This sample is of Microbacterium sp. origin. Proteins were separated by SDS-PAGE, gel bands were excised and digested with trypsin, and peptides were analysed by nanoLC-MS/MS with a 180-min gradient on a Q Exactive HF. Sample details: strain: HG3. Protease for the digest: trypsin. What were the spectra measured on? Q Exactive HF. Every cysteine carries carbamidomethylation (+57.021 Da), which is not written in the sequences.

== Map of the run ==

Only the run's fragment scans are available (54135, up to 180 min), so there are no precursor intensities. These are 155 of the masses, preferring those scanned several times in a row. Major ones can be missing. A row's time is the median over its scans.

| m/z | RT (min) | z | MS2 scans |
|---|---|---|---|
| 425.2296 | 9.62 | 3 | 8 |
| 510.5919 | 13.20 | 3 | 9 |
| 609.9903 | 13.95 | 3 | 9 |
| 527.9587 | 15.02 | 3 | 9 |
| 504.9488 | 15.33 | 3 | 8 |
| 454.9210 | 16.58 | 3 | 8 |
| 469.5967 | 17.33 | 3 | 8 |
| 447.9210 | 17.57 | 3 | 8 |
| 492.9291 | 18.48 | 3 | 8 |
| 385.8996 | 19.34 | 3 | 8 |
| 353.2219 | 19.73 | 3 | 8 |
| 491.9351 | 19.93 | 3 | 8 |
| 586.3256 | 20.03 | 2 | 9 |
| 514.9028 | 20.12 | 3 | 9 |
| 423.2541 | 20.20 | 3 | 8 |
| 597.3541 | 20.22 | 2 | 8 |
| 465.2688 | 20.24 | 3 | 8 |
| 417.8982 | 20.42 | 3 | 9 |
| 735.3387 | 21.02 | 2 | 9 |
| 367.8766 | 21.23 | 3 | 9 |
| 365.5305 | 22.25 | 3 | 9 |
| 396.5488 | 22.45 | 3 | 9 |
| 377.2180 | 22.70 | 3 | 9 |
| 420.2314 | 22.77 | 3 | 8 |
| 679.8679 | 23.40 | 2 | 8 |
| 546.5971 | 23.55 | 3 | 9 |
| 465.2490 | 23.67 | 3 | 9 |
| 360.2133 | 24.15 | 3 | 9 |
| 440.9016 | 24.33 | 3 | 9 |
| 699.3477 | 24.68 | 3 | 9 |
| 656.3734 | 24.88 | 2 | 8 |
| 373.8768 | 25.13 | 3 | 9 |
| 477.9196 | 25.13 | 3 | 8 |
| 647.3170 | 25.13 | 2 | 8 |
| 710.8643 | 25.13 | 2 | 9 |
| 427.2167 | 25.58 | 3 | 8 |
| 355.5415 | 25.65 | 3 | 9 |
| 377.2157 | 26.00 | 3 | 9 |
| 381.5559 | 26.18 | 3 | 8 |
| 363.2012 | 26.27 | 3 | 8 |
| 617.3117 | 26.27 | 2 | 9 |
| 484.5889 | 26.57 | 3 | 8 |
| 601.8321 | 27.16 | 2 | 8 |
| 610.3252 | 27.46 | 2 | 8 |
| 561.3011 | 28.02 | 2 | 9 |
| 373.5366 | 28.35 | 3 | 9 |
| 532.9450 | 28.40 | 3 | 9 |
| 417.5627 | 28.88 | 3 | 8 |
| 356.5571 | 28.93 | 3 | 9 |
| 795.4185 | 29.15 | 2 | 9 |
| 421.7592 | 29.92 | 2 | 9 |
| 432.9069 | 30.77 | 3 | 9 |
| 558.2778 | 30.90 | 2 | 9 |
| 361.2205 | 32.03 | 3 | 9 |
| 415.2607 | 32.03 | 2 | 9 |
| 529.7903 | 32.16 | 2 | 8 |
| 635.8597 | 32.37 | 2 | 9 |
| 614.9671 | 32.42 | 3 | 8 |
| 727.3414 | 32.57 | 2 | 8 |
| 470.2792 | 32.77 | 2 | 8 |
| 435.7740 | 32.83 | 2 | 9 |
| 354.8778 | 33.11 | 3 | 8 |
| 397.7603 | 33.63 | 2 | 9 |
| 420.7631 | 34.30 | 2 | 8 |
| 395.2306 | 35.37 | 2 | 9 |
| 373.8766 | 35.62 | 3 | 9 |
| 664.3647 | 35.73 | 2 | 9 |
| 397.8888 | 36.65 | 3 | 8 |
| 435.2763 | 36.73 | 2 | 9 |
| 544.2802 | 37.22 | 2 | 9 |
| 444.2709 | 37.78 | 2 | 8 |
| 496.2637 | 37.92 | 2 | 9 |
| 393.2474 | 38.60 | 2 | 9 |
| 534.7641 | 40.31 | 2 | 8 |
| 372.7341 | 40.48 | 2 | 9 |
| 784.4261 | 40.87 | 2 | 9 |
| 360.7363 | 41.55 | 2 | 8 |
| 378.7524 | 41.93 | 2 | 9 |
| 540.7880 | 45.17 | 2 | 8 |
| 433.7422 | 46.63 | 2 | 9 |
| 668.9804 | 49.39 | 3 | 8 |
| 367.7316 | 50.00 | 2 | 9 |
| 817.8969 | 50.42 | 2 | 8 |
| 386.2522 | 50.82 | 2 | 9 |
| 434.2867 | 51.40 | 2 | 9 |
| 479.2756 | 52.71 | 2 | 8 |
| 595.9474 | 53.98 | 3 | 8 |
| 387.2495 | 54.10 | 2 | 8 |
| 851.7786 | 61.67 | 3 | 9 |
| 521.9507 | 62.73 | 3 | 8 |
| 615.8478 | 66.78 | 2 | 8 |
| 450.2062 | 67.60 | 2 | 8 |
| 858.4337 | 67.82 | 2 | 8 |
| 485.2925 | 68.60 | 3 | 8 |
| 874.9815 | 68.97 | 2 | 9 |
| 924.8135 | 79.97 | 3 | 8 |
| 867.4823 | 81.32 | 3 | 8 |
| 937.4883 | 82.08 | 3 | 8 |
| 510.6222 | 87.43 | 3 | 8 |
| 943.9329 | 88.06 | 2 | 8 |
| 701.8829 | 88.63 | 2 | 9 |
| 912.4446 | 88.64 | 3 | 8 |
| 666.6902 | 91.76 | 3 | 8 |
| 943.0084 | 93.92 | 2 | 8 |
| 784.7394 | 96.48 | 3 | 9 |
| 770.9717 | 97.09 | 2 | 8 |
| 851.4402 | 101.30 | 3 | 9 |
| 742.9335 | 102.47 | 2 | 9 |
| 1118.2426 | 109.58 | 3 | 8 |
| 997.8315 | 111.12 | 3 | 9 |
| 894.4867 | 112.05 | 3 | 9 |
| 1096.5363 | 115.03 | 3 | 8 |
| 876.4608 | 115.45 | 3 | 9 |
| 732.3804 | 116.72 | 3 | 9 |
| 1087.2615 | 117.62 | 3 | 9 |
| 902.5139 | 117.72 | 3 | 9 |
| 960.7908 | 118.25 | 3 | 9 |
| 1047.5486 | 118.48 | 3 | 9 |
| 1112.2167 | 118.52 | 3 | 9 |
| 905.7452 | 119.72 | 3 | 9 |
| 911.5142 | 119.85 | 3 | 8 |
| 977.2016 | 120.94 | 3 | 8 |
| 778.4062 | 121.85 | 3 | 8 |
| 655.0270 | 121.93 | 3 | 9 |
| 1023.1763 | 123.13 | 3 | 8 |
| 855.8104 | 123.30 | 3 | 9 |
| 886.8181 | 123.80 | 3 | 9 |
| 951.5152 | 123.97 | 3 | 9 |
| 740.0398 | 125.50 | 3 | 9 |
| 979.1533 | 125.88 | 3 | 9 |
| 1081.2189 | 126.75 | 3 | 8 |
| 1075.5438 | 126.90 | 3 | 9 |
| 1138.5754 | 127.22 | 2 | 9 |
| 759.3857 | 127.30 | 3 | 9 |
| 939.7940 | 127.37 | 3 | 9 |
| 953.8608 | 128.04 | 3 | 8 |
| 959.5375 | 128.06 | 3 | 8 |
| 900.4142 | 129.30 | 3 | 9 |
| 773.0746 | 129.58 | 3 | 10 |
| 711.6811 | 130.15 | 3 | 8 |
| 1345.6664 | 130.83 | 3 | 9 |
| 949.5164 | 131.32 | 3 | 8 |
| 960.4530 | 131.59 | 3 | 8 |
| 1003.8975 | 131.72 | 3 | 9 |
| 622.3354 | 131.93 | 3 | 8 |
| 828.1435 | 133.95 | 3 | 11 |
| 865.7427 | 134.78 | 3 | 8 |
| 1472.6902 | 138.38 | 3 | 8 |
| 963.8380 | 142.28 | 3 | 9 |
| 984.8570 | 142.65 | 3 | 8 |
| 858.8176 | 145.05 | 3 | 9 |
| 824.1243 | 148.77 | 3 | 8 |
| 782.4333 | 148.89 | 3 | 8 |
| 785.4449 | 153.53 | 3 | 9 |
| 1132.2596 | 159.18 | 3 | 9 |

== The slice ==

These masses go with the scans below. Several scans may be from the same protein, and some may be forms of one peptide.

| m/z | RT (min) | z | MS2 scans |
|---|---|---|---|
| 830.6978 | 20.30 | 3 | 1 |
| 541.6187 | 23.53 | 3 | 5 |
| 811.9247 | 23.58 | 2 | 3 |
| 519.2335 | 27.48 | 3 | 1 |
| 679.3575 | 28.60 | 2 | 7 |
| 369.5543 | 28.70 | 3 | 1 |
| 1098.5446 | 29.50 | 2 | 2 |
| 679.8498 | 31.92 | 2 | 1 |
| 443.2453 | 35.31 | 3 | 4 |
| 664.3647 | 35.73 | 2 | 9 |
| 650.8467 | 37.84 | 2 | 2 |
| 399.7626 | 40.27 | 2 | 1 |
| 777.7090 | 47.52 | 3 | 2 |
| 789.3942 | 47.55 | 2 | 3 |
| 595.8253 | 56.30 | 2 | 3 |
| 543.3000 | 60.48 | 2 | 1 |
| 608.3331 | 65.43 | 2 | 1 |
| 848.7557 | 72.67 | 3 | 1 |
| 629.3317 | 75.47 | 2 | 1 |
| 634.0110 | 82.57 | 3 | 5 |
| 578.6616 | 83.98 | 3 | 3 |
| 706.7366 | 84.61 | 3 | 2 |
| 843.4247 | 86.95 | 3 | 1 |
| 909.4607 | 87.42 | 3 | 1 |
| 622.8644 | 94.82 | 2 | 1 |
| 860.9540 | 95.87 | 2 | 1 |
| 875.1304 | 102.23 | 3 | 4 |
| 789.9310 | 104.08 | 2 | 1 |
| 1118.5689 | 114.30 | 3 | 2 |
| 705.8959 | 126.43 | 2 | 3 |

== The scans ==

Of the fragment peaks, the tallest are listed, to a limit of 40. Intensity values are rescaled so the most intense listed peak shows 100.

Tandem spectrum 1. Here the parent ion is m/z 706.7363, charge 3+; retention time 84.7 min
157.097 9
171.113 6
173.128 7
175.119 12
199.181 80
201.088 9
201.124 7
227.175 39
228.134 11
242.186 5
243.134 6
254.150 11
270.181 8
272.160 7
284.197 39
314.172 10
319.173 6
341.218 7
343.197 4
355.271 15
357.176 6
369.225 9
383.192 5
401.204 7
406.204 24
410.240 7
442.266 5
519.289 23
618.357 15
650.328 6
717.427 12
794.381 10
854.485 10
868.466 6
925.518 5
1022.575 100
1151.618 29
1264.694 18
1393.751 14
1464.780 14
Assignments: 175.12 (y1+), 618.36 (y5+), 717.43 (y6+), 925.52 (y8+), 1022.58 (y9+), 1151.62 (y10+), 1393.75 (y12+), 1464.78 (y13+), 868.47 (y16++), 227.18 (b2+), 284.20 (b3+), 199.18 (a2+), 157.10 (GV internal), 171.11 (LG internal), 173.13 (SL-CO internal), 201.09 (AE internal), 201.12 (SL internal), 228.13 (GVA internal), 243.13 (EL internal), 254.15 (ASL-H2O internal), 270.18 (LGV internal), 272.16 (ASL internal), 314.17 (LAE internal), 341.22 (LGVA internal), 343.20 (TQL internal), 401.20 (SLAE internal), 442.27 (VTQL internal)
Proposed peptides:
1) LLGVASLAELEPAHVTQLTR (secure)
Protein: Alpha-hydroxy-acid oxidizing protein (NMQ05_13940, A0ACD4B3F7, Microbacterium maritypicum)

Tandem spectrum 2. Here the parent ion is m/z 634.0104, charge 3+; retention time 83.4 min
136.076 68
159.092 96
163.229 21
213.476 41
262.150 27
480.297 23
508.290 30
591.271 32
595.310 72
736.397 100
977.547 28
Assignments: 595.31 (y5+), 508.29 (b5+), 736.40 (b7+), 977.55 (b9+), 136.08 (imm. Y)
Proposed peptides:
1) SGIHIIDLQQSLGYIDK (probable)
Protein: 30S ribosomal protein S2 (rpsB, A0ACD4B1K3, Microbacterium maritypicum)

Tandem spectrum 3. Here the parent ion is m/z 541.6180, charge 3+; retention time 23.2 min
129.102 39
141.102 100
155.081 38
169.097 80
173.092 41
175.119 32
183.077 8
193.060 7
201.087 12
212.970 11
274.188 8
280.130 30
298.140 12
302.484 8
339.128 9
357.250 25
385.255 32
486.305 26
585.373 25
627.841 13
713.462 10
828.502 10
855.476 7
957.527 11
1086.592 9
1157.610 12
Assignments: 175.12 (y1+), 385.26 (y3+), 486.31 (y4+), 585.37 (y5+), 713.46 (y6+), 828.50 (y7+), 957.53 (y8+), 1086.59 (y9+), 1157.61 (y10+), 627.84 (y11++), 201.09 (b2+), 298.14 (b3+), 183.08 (b2-H2O+), 280.13 (b3-H2O+), 173.09 (a2+), 141.10 (AP-CO internal), 169.10 (AP internal)
Proposed peptides:
1) EAPAPAEEDKVTPLR (secure)

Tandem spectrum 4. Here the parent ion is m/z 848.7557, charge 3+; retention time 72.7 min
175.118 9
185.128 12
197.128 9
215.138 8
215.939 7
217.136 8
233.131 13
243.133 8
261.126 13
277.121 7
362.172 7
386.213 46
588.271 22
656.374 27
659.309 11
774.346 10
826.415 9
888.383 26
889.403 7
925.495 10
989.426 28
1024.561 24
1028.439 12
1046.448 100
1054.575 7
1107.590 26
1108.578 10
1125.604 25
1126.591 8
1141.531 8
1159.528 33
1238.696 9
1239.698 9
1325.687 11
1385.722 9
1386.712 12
Assignments: 175.12 (y1+), 386.21 (y4+), 588.27 (y6+), 659.31 (y7+), 774.35 (y8+), 888.38 (y9+), 989.43 (y10+), 1046.45 (y11+), 1159.53 (y12+), 185.13 (b2+), 826.42 (b7+), 925.50 (b8+), 1024.56 (b9+), 1125.60 (b10+), 1238.70 (b11+), 1385.72 (b12+), 1028.44 (y11-H2O+), 1141.53 (y12-H2O+), 1107.59 (b10-H2O+), 1108.58 (b10-NH3+), 197.13 (TL-H2O internal), 215.14 (TL internal), 233.13 (LM(ox)-CO internal), 261.13 (LM(ox) internal), 362.17 (TLM(ox) internal), 1239.70 (b11+ isotope)
Proposed peptides:
1) IASWRPDVVTLM(ox)IGTNDASDGGPR (secure)

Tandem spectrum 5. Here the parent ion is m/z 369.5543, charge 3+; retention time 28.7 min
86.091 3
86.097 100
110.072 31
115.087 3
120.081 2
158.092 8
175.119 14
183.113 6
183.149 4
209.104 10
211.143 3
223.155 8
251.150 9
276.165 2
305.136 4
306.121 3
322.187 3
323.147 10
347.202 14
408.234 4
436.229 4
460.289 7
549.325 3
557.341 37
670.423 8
Assignments: none made
Proposed peptides: no confident match
Several fragments fit a peptide of similar m/z: LNAHLPLATR (3+, m/z 369.22): 175.12 (y1+), 276.17 (y2+), 347.20 (y3+), 436.23 (b4+), 460.29 (y4+), 557.34 (y5+), 670.42 (y6+)

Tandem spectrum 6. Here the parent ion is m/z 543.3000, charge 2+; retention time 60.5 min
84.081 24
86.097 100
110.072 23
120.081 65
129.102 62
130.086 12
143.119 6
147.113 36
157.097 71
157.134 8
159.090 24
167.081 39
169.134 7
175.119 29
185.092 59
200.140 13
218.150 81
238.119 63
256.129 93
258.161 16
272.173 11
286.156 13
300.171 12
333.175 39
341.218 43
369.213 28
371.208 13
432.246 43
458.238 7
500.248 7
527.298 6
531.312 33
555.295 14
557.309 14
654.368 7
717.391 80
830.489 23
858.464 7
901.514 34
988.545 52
Assignments: 147.11 (y1+), 218.15 (y2+), 333.18 (y3+), 432.25 (y4+), 531.31 (y5+), 717.39 (y6+), 901.51 (y8+), 988.55 (y9+), 185.09 (b2+), 256.13 (b3+), 369.21 (b4+), 555.30 (b5+), 129.10 (y1-H2O+), 130.09 (y1-NH3+), 200.14 (y2-H2O+), 167.08 (b2-H2O+), 238.12 (b3-H2O+), 157.10 (a2+), 341.22 (a4+), 527.30 (a5+), 258.16 (WV-CO internal), 272.17 (IW-CO internal), 286.16 (WV internal), 300.17 (IW internal), 371.21 (AIW internal), 458.24 (SAIW internal), 500.25 (WVVD internal), 84.08 (imm. K-NH3), 86.10 (imm. L/I), 159.09 (imm. W)
Proposed peptides:
1) PSAIWVVDAK (secure)
Protein: 30S ribosomal protein S2 (rpsB, A0ACD4B1K3, Microbacterium maritypicum)

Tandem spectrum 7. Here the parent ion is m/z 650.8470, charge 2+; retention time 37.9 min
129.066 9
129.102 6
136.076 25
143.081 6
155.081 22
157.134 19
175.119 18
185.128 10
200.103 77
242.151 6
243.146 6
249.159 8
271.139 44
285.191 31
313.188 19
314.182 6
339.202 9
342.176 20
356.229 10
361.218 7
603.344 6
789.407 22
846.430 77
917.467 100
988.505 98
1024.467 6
Assignments: 175.12 (y1+), 361.22 (y3+), 603.34 (y5+), 789.41 (y7+), 846.43 (y8+), 917.47 (y9+), 988.51 (y10+), 129.07 (b2+), 200.10 (b3+), 313.19 (b4+), 285.19 (a4+), 143.08 (AA internal), 157.13 (AI-CO internal), 185.13 (AI internal), 242.15 (GAI internal)
Proposed peptides:
1) AGAIAAGGELESVR (secure)

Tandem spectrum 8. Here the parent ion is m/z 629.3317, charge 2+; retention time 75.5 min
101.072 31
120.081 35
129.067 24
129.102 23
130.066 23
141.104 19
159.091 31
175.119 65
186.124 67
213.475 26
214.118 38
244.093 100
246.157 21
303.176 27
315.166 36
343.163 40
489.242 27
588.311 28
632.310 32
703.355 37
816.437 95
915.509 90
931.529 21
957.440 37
Assignments: 175.12 (y1+), 246.16 (y2+), 632.31 (y5+), 703.36 (y6+), 816.44 (y7+), 915.51 (y8+), 129.07 (b2+), 244.09 (b3+), 343.16 (b4+), 101.07 (a2+), 315.17 (a4+), 159.09 (imm. W)
Proposed peptides:
1) GADVVIAWAEAR (secure)

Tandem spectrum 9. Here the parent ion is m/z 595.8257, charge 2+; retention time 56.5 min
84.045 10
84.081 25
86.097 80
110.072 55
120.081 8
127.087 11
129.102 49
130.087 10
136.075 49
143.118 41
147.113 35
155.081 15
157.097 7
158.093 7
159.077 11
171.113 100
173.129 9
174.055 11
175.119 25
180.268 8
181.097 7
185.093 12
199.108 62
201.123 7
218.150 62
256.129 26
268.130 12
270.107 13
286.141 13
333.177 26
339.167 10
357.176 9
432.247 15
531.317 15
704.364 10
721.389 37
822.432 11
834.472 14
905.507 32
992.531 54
Relative to scan 6, the neutral mass is about 105.05 Da heavier. The peaks in common include that scan's y1+, y2+, y3+, y4+ and y5+.
Assignments: 147.11 (y1+), 218.15 (y2+), 333.18 (y3+), 432.25 (y4+), 531.32 (y5+), 721.39 (y6+), 834.47 (y7+), 905.51 (y8+), 992.53 (y9+), 199.11 (b2+), 286.14 (b3+), 357.18 (b4+), 129.10 (y1-H2O+), 130.09 (y1-NH3+), 201.12 (y2-NH3+), 704.36 (y6-NH3+), 181.10 (b2-H2O+), 268.13 (b3-H2O+), 339.17 (b4-H2O+), 171.11 (a2+), 157.10 (PS-CO internal), 159.08 (SA internal), 185.09 (PS internal), 256.13 (PSA internal), 84.08 (imm. K-NH3), 86.10 (imm. L/I)
Proposed peptides:
1) TPSAIW(kyn)VVDAK (probable)
Protein: 30S ribosomal protein S2 (rpsB, A0ACD4B1K3, Microbacterium maritypicum)

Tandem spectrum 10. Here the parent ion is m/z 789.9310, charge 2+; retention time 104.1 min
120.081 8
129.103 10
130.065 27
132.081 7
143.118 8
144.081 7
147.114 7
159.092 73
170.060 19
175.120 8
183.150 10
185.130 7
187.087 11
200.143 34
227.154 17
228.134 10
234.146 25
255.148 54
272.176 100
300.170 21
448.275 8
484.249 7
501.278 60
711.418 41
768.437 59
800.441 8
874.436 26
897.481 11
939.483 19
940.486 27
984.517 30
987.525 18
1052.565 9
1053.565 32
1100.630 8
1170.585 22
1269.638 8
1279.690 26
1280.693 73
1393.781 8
Assignments: 147.11 (y1+), 234.15 (y2+), 448.28 (y4+), 939.48 (y8+), 1052.57 (y9+), 1279.69 (y12+), 300.17 (b2+), 129.10 (y1-H2O+), 272.18 (a2+), 228.13 (LGG internal), 120.08 (imm. F), 159.09 (imm. W)
Proposed peptides:
1) WLGGLLTN(deam)FQTISK (uncertain)
2) WLGGLLTNFQ(deam)TISK (uncertain)
The fragments leave the site open.
Protein: 30S ribosomal protein S2 (rpsB, A0ACD4B1K3, Microbacterium maritypicum)

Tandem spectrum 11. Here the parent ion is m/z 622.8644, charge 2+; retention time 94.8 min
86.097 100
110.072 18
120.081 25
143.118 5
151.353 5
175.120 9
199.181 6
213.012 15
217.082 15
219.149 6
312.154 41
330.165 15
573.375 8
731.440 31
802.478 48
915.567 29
Assignments: 175.12 (y1+), 573.38 (y5+), 731.44 (y7+), 802.48 (y8+), 915.57 (y9+), 217.08 (b2+), 330.17 (b3+), 312.15 (b3-H2O+), 86.10 (imm. L/I)
Proposed peptides:
1) DTILASALSVVR (secure)
Protein: PTS sugar transporter subunit IIA (NMQ05_06300, A0ACD4B9W2, Microbacterium maritypicum)

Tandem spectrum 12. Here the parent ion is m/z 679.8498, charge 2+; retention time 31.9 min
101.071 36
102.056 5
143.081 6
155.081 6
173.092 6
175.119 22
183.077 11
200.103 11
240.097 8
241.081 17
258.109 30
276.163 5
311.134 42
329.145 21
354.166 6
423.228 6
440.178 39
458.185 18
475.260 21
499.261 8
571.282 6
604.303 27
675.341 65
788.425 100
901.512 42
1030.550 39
Assignments: 175.12 (y1+), 276.16 (y2+), 475.26 (y4+), 604.30 (y5+), 675.34 (y6+), 788.43 (y7+), 901.51 (y8+), 1030.55 (y9+), 329.15 (b3+), 458.19 (b4+), 183.08 (b2-H2O+), 311.13 (b3-H2O+), 440.18 (b4-H2O+), 102.06 (a1+), 173.09 (a2+), 200.10 (AQ internal), 240.10 (QE-H2O internal), 258.11 (QE internal), 101.07 (imm. Q)
Proposed peptides:
1) Q(deam)AQEILAEQATR (probable)
2) QAQ(deam)EILAEQATR (outside chance)
The fragments leave the site open.
Protein: 30S ribosomal protein S2 (rpsB, A0ACD4B1K3, Microbacterium maritypicum)

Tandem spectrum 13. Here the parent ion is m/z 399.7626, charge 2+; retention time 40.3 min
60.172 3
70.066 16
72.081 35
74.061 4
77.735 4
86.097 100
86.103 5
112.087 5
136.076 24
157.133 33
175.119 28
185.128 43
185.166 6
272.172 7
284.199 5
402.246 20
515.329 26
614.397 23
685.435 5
Assignments: 175.12 (y1+), 402.25 (y3+), 515.33 (y4+), 614.40 (y5+), 685.44 (y6+), 185.13 (b2+), 284.20 (b3+), 157.13 (a2+), 72.08 (imm. V), 86.10 (imm. L/I), 112.09 (imm. R-NH3)
Proposed peptides:
1) LAVLLNR (probable)
Protein: Sugar ABC transporter permease (NS220_17055, A0A147ESW8, Microbacterium testaceum)

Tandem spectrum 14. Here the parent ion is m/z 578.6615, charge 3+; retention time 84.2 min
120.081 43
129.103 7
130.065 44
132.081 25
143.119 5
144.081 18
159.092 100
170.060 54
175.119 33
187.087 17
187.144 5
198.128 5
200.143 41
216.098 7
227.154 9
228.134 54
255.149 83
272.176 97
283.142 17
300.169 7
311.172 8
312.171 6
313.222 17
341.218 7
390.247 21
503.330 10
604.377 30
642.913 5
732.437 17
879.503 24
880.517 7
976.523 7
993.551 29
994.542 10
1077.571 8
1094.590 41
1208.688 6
Assignments: 175.12 (y1+), 390.25 (y3+), 503.33 (y4+), 604.38 (y5+), 732.44 (y6+), 879.50 (y7+), 993.55 (y8+), 1094.59 (y9+), 300.17 (b2+), 976.52 (y8-NH3+), 1077.57 (y9-NH3+), 272.18 (a2+), 216.10 (TN internal), 228.13 (LGG internal), 341.22 (LGGL internal), 120.08 (imm. F), 159.09 (imm. W)
Proposed peptides:
1) WLGGLLTNFQTISKR (secure)
Protein: 30S ribosomal protein S2 (rpsB, A0ACD4B1K3, Microbacterium maritypicum)

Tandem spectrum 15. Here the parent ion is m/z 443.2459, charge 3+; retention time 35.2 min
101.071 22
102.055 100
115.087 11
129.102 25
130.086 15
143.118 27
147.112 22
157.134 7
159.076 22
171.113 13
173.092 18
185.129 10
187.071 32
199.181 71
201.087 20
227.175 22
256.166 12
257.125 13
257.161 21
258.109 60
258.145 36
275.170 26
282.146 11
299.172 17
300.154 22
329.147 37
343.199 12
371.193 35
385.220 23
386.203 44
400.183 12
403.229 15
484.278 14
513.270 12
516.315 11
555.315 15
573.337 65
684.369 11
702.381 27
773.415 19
Assignments: 147.11 (y1+), 275.17 (y2+), 403.23 (y3+), 516.32 (y4+), 573.34 (y5+), 702.38 (y6+), 773.42 (y7+), 227.18 (b2+), 484.28 (b5+), 555.32 (b6+), 129.10 (y1-H2O+), 130.09 (y1-NH3+), 257.16 (y2-H2O+), 258.15 (y2-NH3+), 385.22 (y3-H2O+), 386.20 (y3-NH3+), 684.37 (y6-H2O+), 199.18 (a2+), 143.12 (GL-CO internal), 157.13 (IA-CO internal), 159.08 (AD-CO internal), 171.11 (GL internal), 173.09 (AE-CO internal), 185.13 (IA internal), 187.07 (AD internal), 201.09 (AE internal), 257.13 (QQ internal), 258.11 (ADA internal), 299.17 (GLQ internal), 300.15 (IAD internal), 329.15 (ADAA internal), 371.19 (IADA internal), 101.07 (imm. Q), 102.06 (imm. E)
Proposed peptides:
1) IIADAAAEGLQQK (secure)
Protein: 30S ribosomal protein S2 (rpsB, A0ACD4B1K3, Microbacterium maritypicum)

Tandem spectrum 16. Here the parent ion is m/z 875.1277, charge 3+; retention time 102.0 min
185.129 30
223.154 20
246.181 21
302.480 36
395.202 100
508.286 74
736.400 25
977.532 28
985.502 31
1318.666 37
Compared with scan 2, this peptide measures about 723.35 Da heavier. Shared peaks include scan 2's b5+, b7+ and b9+. Moved by the same mass: that scan's y5+ to 1318.67 (y11+ here).
Assignments: 246.18 (y2+), 985.50 (y8+), 1318.67 (y11+), 395.20 (b4+), 508.29 (b5+), 736.40 (b7+), 977.53 (b9+)
Proposed peptides:
1) SGIHIIDLQQSLGYIDKAYDFVK (probable)
Protein: 30S ribosomal protein S2 (rpsB, A0ACD4B1K3, Microbacterium maritypicum)

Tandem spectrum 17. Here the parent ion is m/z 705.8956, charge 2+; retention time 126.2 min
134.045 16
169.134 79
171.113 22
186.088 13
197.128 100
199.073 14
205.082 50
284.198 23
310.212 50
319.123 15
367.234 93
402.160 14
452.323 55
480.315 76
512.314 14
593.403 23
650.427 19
Assignments: 134.05 (y1+), 205.08 (y2+), 319.12 (y3+), 171.11 (b2+), 284.20 (b3+), 480.32 (b5+), 593.40 (b6+), 650.43 (b7+), 402.16 (y4-H2O+), 452.32 (a5+), 310.21 (IPV internal), 367.23 (GIPV internal)
Proposed peptides:
1) LGIPVIGILDTNAD (secure)
Protein: 30S ribosomal protein S2 (rpsB, A0ACD4B1K3, Microbacterium maritypicum)

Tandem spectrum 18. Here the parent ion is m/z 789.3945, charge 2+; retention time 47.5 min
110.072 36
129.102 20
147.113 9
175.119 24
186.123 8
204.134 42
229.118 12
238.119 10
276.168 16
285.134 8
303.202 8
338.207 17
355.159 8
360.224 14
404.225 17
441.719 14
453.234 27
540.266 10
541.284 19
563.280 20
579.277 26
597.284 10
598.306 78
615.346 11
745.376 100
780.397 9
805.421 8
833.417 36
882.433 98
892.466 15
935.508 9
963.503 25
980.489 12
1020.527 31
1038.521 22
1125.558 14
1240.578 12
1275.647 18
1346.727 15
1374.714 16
Assignments: 175.12 (y1+), 276.17 (y2+), 404.23 (y3+), 541.28 (y4+), 598.31 (y5+), 745.38 (y6+), 882.43 (y7+), 441.72 (y7++), 1038.52 (y9+), 1125.56 (y10+), 563.28 (y10++), 1240.58 (y11+), 338.21 (b3+), 453.23 (b4+), 540.27 (b5+), 597.28 (b6+), 833.42 (b8+), 980.49 (b9+), 963.50 (y8-H2O+), 579.28 (b6-H2O+), 805.42 (a8+), 780.40 (precursor-H2O++), 229.12 (LD internal), 285.13 (HF internal), 110.07 (imm. H)
Proposed peptides:
1) (pyro)-QLLDSGVHFGHQTR (secure)
Protein: 30S ribosomal protein S2 (rpsB, A0ACD4B1K3, Microbacterium maritypicum)

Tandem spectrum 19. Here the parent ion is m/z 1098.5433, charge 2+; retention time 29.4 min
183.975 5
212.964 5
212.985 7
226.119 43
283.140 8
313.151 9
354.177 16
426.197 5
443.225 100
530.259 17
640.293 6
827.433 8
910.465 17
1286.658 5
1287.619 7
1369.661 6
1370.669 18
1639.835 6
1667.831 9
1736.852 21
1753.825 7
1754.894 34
Assignments: 443.23 (y5+), 530.26 (y6+), 827.43 (y9+), 910.47 (b9+), 1369.66 (b14+), 426.20 (y5-NH3+), 1736.85 (b18-NH3+), 226.12 (PQ internal), 283.14 (PQG internal), 313.15 (PQS internal), 354.18 (PQGA internal), 640.29 (PQSPTE internal)
Proposed peptides:
1) AAKPQSPTEPSSTSPSLSPQGAA (uncertain)

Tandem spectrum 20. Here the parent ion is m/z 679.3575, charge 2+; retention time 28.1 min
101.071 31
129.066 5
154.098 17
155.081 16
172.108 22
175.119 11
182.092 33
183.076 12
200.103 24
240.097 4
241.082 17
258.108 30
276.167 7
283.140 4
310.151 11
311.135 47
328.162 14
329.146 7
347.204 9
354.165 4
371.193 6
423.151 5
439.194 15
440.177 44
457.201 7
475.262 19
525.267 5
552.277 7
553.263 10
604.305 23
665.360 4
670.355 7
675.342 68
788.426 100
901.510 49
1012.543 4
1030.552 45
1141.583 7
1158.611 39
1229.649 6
Against scan 12, this peptide measures about 0.98 Da lighter. The peaks in common include that scan's y1+, y2+, y4+, y5+, y6+, y7+, y8+ and y9+. Moved by the same mass: that scan's b3+ to 328.16, b4+ to 457.20.
Assignments: 175.12 (y1+), 276.17 (y2+), 347.20 (y3+), 475.26 (y4+), 604.31 (y5+), 675.34 (y6+), 788.43 (y7+), 901.51 (y8+), 1030.55 (y9+), 1158.61 (y10+), 1229.65 (y11+), 200.10 (b2+), 328.16 (b3+), 457.20 (b4+), 1012.54 (y9-H2O+), 1141.58 (y10-NH3+), 182.09 (b2-H2O+), 183.08 (b2-NH3+), 310.15 (b3-H2O+), 311.14 (b3-NH3+), 439.19 (b4-H2O+), 440.18 (b4-NH3+), 552.28 (b5-H2O+), 553.26 (b5-NH3+), 665.36 (b6-H2O+), 101.07 (a1+), 172.11 (a2+), 670.36 (precursor-H2O++), 240.10 (QE-H2O internal), 258.11 (QE internal), 329.15 (AQE internal), 371.19 (QEI internal)
Proposed peptides:
1) QAQEILAEQATR (secure)
Protein: 30S ribosomal protein S2 (rpsB, A0ACD4B1K3, Microbacterium maritypicum)

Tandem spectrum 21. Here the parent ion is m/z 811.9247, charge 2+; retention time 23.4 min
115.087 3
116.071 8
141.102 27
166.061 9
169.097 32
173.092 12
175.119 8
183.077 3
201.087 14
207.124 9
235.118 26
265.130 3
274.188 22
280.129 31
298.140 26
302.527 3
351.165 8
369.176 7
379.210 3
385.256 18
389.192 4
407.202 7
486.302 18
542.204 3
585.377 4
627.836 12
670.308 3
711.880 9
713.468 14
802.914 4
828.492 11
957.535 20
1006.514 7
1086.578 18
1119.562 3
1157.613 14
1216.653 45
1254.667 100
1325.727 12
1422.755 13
Same neutral mass as scan 3, at another charge and at about the same time. Recurring here: scan 3's y4+, y5+, y6+, y7+, y8+, y9+, y10+ and y11++.
Assignments: 175.12 (y1+), 385.26 (y3+), 486.30 (y4+), 585.38 (y5+), 713.47 (y6+), 828.49 (y7+), 957.54 (y8+), 1086.58 (y9+), 1157.61 (y10+), 1254.67 (y11+), 627.84 (y11++), 1422.76 (y13+), 711.88 (y13++), 201.09 (b2+), 298.14 (b3+), 369.18 (b4+), 183.08 (b2-H2O+), 280.13 (b3-H2O+), 351.17 (b4-H2O+), 173.09 (a2+), 802.91 (precursor-H2O++), 141.10 (AP-CO internal), 169.10 (AP internal), 670.31 (PAEEDK internal)
Proposed peptides:
1) EAPAPAEEDKVTPLR (secure)

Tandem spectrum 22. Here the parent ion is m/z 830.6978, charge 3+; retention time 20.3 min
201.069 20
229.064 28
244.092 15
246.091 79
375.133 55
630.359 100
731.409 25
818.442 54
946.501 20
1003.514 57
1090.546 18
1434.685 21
Assignments: 630.36 (y6+), 731.41 (y7+), 818.44 (y8+), 946.50 (y10+), 1003.51 (y11+), 1090.55 (y12+), 1434.69 (y16+), 246.09 (b2+), 375.13 (b3+), 229.06 (b2-NH3+), 244.09 (NE internal)
Proposed peptides:
1) MNESEADAAHGESASGGASTPTGLSR (probable)

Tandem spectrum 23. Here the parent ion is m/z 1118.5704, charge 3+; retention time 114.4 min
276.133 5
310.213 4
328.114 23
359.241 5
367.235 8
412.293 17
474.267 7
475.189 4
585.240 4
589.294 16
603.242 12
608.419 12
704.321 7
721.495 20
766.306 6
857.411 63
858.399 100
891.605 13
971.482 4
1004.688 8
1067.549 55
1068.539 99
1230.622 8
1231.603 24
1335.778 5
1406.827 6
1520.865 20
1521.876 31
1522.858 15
Assignments: 359.24 (y3+), 474.27 (y4+), 589.29 (y5+), 704.32 (y6+), 858.40 (y8+), 971.48 (y9+), 1068.54 (y10+), 1231.60 (y11+), 412.29 (b4+), 608.42 (b6+), 721.50 (b7+), 891.61 (b9+), 1004.69 (b10+), 1520.87 (b15+), 276.13 (FQ internal), 310.21 (IPV internal), 328.11 (DPD internal), 367.24 (GIPV internal), 603.24 (PDDFQ internal), 766.31 (PDDFQY internal), 1521.88 (b15+ isotope)
Proposed peptides:
1) KLGIPVIGILDTNADPDDFQYPIPGN(deam)DDAIR (probable)
Protein: 30S ribosomal protein S2 (rpsB, A0ACD4B1K3, Microbacterium maritypicum)

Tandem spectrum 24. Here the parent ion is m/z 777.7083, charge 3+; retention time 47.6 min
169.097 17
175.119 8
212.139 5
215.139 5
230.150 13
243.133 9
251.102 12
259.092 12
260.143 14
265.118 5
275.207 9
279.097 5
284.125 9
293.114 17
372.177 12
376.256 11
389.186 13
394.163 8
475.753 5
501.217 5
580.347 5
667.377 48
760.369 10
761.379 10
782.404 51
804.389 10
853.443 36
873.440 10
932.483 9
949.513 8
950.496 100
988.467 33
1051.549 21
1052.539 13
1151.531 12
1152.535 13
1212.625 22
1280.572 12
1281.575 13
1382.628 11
Assignments: 275.21 (y2+), 376.26 (y3+), 580.35 (y5+), 667.38 (y6+), 782.40 (y7+), 853.44 (y8+), 950.50 (y9+), 475.75 (y9++), 1051.55 (y10+), 260.14 (b2+), 389.19 (b3+), 873.44 (b7+), 988.47 (b8+), 1151.53 (b9+), 1280.57 (b10+), 932.48 (y9-H2O+), 169.10 (PA internal), 212.14 (TK-H2O internal), 215.14 (EL-CO internal), 230.15 (TK internal), 243.13 (EL internal), 251.10 (DY-CO internal), 259.09 (EE internal), 265.12 (YE-CO internal), 279.10 (DY internal), 284.13 (PAN(deam) internal), 293.11 (YE internal), 372.18 (ELE internal), 394.16 (YET internal), 501.22 (ELEE internal), 1152.54 (b9+ isotope), 1281.58 (b10+ isotope)
Proposed peptides:
1) MKELEELDYETPAN(deam)SGFTKK (secure)
Protein: 30S ribosomal protein S2 (rpsB, A0ACD4B1K3, Microbacterium maritypicum)

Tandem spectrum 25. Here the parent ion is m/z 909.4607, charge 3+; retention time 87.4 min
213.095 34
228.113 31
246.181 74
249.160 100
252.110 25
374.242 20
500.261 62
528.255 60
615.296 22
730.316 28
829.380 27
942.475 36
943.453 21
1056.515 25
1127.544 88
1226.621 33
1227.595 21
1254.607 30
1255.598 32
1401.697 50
Assignments: 246.18 (y2+), 374.24 (y3+), 1254.61 (y10+), 1401.70 (y11+), 528.26 (b5+), 615.30 (b6+), 730.32 (b7+), 829.38 (b8+), 942.48 (b9+), 1056.52 (b11+), 1127.54 (b12+), 1226.62 (b13+), 249.16 (a2+), 500.26 (a5+), 252.11 (GGH internal)
Proposed peptides:
1) YLGGHSDVLGGAVVFADDRFFEQVK (secure)

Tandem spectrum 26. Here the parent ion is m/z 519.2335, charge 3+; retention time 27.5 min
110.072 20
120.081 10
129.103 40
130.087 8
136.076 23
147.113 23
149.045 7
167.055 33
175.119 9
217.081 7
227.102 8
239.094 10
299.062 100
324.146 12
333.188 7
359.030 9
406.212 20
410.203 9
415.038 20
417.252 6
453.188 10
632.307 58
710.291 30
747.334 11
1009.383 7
Assignments: 147.11 (y1+), 406.21 (y4+), 632.31 (y6+), 747.33 (y7+), 324.15 (b2+), 453.19 (b3+), 710.29 (b6+), 129.10 (y1-H2O+), 130.09 (y1-NH3+), 227.10 (PE internal), 110.07 (imm. H)
Proposed peptides:
1) WHEAEGVDPEAGMK (secure)

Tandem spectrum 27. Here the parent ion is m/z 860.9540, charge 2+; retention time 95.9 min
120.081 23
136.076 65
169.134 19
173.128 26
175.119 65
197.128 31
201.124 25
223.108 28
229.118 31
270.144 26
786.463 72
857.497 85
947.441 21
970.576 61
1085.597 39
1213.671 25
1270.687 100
Assignments: 175.12 (y1+), 786.46 (y7+), 857.50 (y8+), 970.58 (y9+), 1085.60 (y10+), 1213.67 (y11+), 1270.69 (y12+), 201.12 (b2+), 270.14 (b3-H2O+), 173.13 (a2+), 229.12 (DL internal), 136.08 (imm. Y)
Proposed peptides:
1) LSSYGQDLAAAAVLWR (secure)
Protein: DNA-directed RNA polymerase subunit beta (NMQ05_13785, A0ACD4B3Q9, Microbacterium maritypicum)

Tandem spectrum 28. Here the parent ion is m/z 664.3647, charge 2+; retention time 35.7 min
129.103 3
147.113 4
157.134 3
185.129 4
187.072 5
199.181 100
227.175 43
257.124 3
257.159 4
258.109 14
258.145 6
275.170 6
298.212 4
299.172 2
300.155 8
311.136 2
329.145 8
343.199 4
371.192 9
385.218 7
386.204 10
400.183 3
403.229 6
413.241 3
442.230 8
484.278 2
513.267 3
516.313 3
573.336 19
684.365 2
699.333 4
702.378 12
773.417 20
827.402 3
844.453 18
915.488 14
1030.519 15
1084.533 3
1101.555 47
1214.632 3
The same neutral mass as scan 15, in a different charge state. Shared peaks include that scan's b5+, y1+, y2+, y3+, y4+, y5+, y6+ and y7+.
Assignments: 147.11 (y1+), 275.17 (y2+), 403.23 (y3+), 516.31 (y4+), 573.34 (y5+), 702.38 (y6+), 773.42 (y7+), 844.45 (y8+), 915.49 (y9+), 1030.52 (y10+), 1101.56 (y11+), 1214.63 (y12+), 227.18 (b2+), 298.21 (b3+), 413.24 (b4+), 484.28 (b5+), 129.10 (y1-H2O+), 257.16 (y2-H2O+), 258.15 (y2-NH3+), 385.22 (y3-H2O+), 386.20 (y3-NH3+), 684.37 (y6-H2O+), 1084.53 (y11-NH3+), 199.18 (a2+), 157.13 (IA-CO internal), 185.13 (IA internal), 187.07 (AD internal), 257.12 (QQ internal), 258.11 (ADA internal), 299.17 (GLQ internal), 300.16 (IAD internal), 329.15 (ADAA internal), 371.19 (IADA internal)
Proposed peptides:
1) IIADAAAEGLQQK (secure)
Protein: 30S ribosomal protein S2 (rpsB, A0ACD4B1K3, Microbacterium maritypicum)

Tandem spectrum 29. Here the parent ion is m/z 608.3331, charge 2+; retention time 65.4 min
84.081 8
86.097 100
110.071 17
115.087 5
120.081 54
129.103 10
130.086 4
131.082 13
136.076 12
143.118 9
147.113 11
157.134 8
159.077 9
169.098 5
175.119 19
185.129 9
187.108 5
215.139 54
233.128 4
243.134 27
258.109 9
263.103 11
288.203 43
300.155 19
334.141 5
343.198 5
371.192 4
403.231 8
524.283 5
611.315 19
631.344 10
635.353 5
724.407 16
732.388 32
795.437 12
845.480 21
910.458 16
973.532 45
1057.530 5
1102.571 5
Assignments: 175.12 (y1+), 288.20 (y2+), 403.23 (y3+), 631.34 (y5+), 732.39 (y6+), 845.48 (y7+), 973.53 (y9+), 1102.57 (y10+), 243.13 (b2+), 300.16 (b3+), 371.19 (b4+), 910.46 (b9-H2O+), 215.14 (a2+), 343.20 (a4+), 157.13 (AL-CO internal), 185.13 (AL internal), 258.11 (EGA internal), 86.10 (imm. L/I)
Proposed peptides:
1) LEGALTIDDLR (secure)
Protein: Alpha-hydroxy-acid oxidizing protein (NMQ05_13940, A0ACD4B3F7, Microbacterium maritypicum)
Further peaks fit a co-eluting peptide: SAFDALSYSVR (2+, m/z 608.30): 159.08 (b2+), 524.28 (y4+), 611.32 (y5+), 795.44 (y7+), 1057.53 (y9+)

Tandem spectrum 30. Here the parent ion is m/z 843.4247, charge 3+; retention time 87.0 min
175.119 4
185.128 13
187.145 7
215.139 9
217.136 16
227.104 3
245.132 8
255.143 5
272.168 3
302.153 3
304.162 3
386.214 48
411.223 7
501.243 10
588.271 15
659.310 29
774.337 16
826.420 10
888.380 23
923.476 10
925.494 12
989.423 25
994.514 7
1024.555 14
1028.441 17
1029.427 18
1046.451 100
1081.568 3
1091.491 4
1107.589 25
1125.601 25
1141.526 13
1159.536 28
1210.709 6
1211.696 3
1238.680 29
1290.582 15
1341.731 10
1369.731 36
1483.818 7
Relative to scan 4, this peptide measures about 15.99 Da lighter. The peaks in common include scan 4's y4+, y6+, y7+, y8+, y9+, y10+, y11+ and y12+. Moved by the same mass: scan 4's b12+ to 1369.73.
Assignments: 175.12 (y1+), 272.17 (y2+), 386.21 (y4+), 501.24 (y5+), 588.27 (y6+), 659.31 (y7+), 774.34 (y8+), 888.38 (y9+), 989.42 (y10+), 1046.45 (y11+), 1159.54 (y12+), 1290.58 (y13+), 185.13 (b2+), 826.42 (b7+), 925.49 (b8+), 1024.56 (b9+), 1125.60 (b10+), 1238.68 (b11+), 1369.73 (b12+), 255.14 (y2-NH3+), 1028.44 (y11-H2O+), 1029.43 (y11-NH3+), 1141.53 (y12-H2O+), 1107.59 (b10-H2O+), 1341.73 (a12+), 187.15 (TL-CO internal), 215.14 (TL internal), 217.14 (LM-CO internal), 245.13 (LM internal), 302.15 (MIG internal), 411.22 (PDVV internal)
Proposed peptides:
1) IASWRPDVVTLMIGTNDASDGGPR (secure)

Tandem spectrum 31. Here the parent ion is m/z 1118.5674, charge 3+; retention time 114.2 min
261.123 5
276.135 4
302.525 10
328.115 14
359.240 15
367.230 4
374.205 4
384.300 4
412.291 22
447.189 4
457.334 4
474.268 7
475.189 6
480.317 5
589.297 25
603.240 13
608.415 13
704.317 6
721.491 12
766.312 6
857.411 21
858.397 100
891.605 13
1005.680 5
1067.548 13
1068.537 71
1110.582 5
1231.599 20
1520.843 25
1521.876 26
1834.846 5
Same precursor as scan 23 and at about the same time. The peaks in common include scan 23's b9+, y3+, y4+, y5+, y6+, y8+, y10+ and y11+.
Assignments: 359.24 (y3+), 474.27 (y4+), 589.30 (y5+), 704.32 (y6+), 858.40 (y8+), 1068.54 (y10+), 1231.60 (y11+), 412.29 (b4+), 608.42 (b6+), 721.49 (b7+), 891.61 (b9+), 384.30 (a4+), 261.12 (YP internal), 276.14 (FQ internal), 328.12 (DPD internal), 374.21 (YPI internal), 480.32 (PVIGI internal), 603.24 (PDDFQ internal)
Proposed peptides:
1) KLGIPVIGILDTNADPDDFQYPIPGN(deam)DDAIR (probable)
Protein: 30S ribosomal protein S2 (rpsB, A0ACD4B1K3, Microbacterium maritypicum)

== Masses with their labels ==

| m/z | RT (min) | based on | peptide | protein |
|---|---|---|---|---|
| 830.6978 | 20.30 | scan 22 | MNESEADAAHGESASGGASTPTGLSR | - |
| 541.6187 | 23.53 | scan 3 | EAPAPAEEDKVTPLR | - |
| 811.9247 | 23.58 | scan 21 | EAPAPAEEDKVTPLR | - |
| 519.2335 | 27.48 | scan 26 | WHEAEGVDPEAGMK | - |
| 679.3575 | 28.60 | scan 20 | QAQEILAEQATR | rpsB |
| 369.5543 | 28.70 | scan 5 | unknown | - |
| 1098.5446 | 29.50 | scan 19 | AAKPQSPTEPSSTSPSLSPQGAA (uncertain) | - |
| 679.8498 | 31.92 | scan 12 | Q(deam)AQEILAEQATR (site uncertain) | rpsB |
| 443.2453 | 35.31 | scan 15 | IIADAAAEGLQQK | rpsB |
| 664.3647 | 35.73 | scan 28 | IIADAAAEGLQQK | rpsB |
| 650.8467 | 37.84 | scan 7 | AGAIAAGGELESVR | - |
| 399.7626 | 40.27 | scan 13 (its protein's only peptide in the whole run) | LAVLLNR | Sugar ABC transporter permease (A0A147ESW8) (rests on one peptide) |
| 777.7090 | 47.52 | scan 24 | MKELEELDYETPAN(deam)SGFTKK | rpsB |
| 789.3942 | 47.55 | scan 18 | (pyro)-QLLDSGVHFGHQTR | rpsB |
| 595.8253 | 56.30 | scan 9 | TPSAIW(kyn)VVDAK | rpsB |
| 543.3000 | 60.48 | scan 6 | PSAIWVVDAK | rpsB |
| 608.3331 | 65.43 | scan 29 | LEGALTIDDLR | Alpha-hydroxy-acid oxidizing protein (A0ACD4B3F7) |
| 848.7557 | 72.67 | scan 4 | IASWRPDVVTLM(ox)IGTNDASDGGPR | - |
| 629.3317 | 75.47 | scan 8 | GADVVIAWAEAR | - |
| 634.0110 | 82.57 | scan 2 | SGIHIIDLQQSLGYIDK | rpsB |
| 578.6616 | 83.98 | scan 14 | WLGGLLTNFQTISKR | rpsB |
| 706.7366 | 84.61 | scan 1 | LLGVASLAELEPAHVTQLTR | Alpha-hydroxy-acid oxidizing protein (A0ACD4B3F7) |
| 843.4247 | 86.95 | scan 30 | IASWRPDVVTLMIGTNDASDGGPR | - |
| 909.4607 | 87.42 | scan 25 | YLGGHSDVLGGAVVFADDRFFEQVK | - |
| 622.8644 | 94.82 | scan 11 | DTILASALSVVR | PTS sugar transporter subunit IIA (A0ACD4B9W2) |
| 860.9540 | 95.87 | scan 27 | LSSYGQDLAAAAVLWR | DNA-directed RNA polymerase subunit beta (A0ACD4B3Q9) |
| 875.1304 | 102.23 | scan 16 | SGIHIIDLQQSLGYIDKAYDFVK | rpsB |
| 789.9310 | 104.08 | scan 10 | WLGGLLTN(deam)FQTISK (site uncertain) | rpsB |
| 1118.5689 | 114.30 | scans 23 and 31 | KLGIPVIGILDTNADPDDFQYPIPGN(deam)DDAIR | rpsB |
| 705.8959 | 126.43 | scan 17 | LGIPVIGILDTNAD | rpsB |

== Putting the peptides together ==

- Scans 1 and 29: 2 peptides of Alpha-hydroxy-acid oxidizing protein (NMQ05_13940, A0ACD4B3F7, Microbacterium maritypicum). These scans cover residues 30-40 and 386-405 of its 419 residues.
- Scans 2, 6, 9, 10, 12, 14, 15, 16, 17, 18, 20, 23, 24, 28 and 31: 12 peptides of 30S ribosomal protein S2 (rpsB, A0ACD4B1K3, Microbacterium maritypicum). These scans cover residues 8-21, 36-58, 75-86, 96-110, 114-133, 158-168, 179-209 and 217-229 of its 316 residues.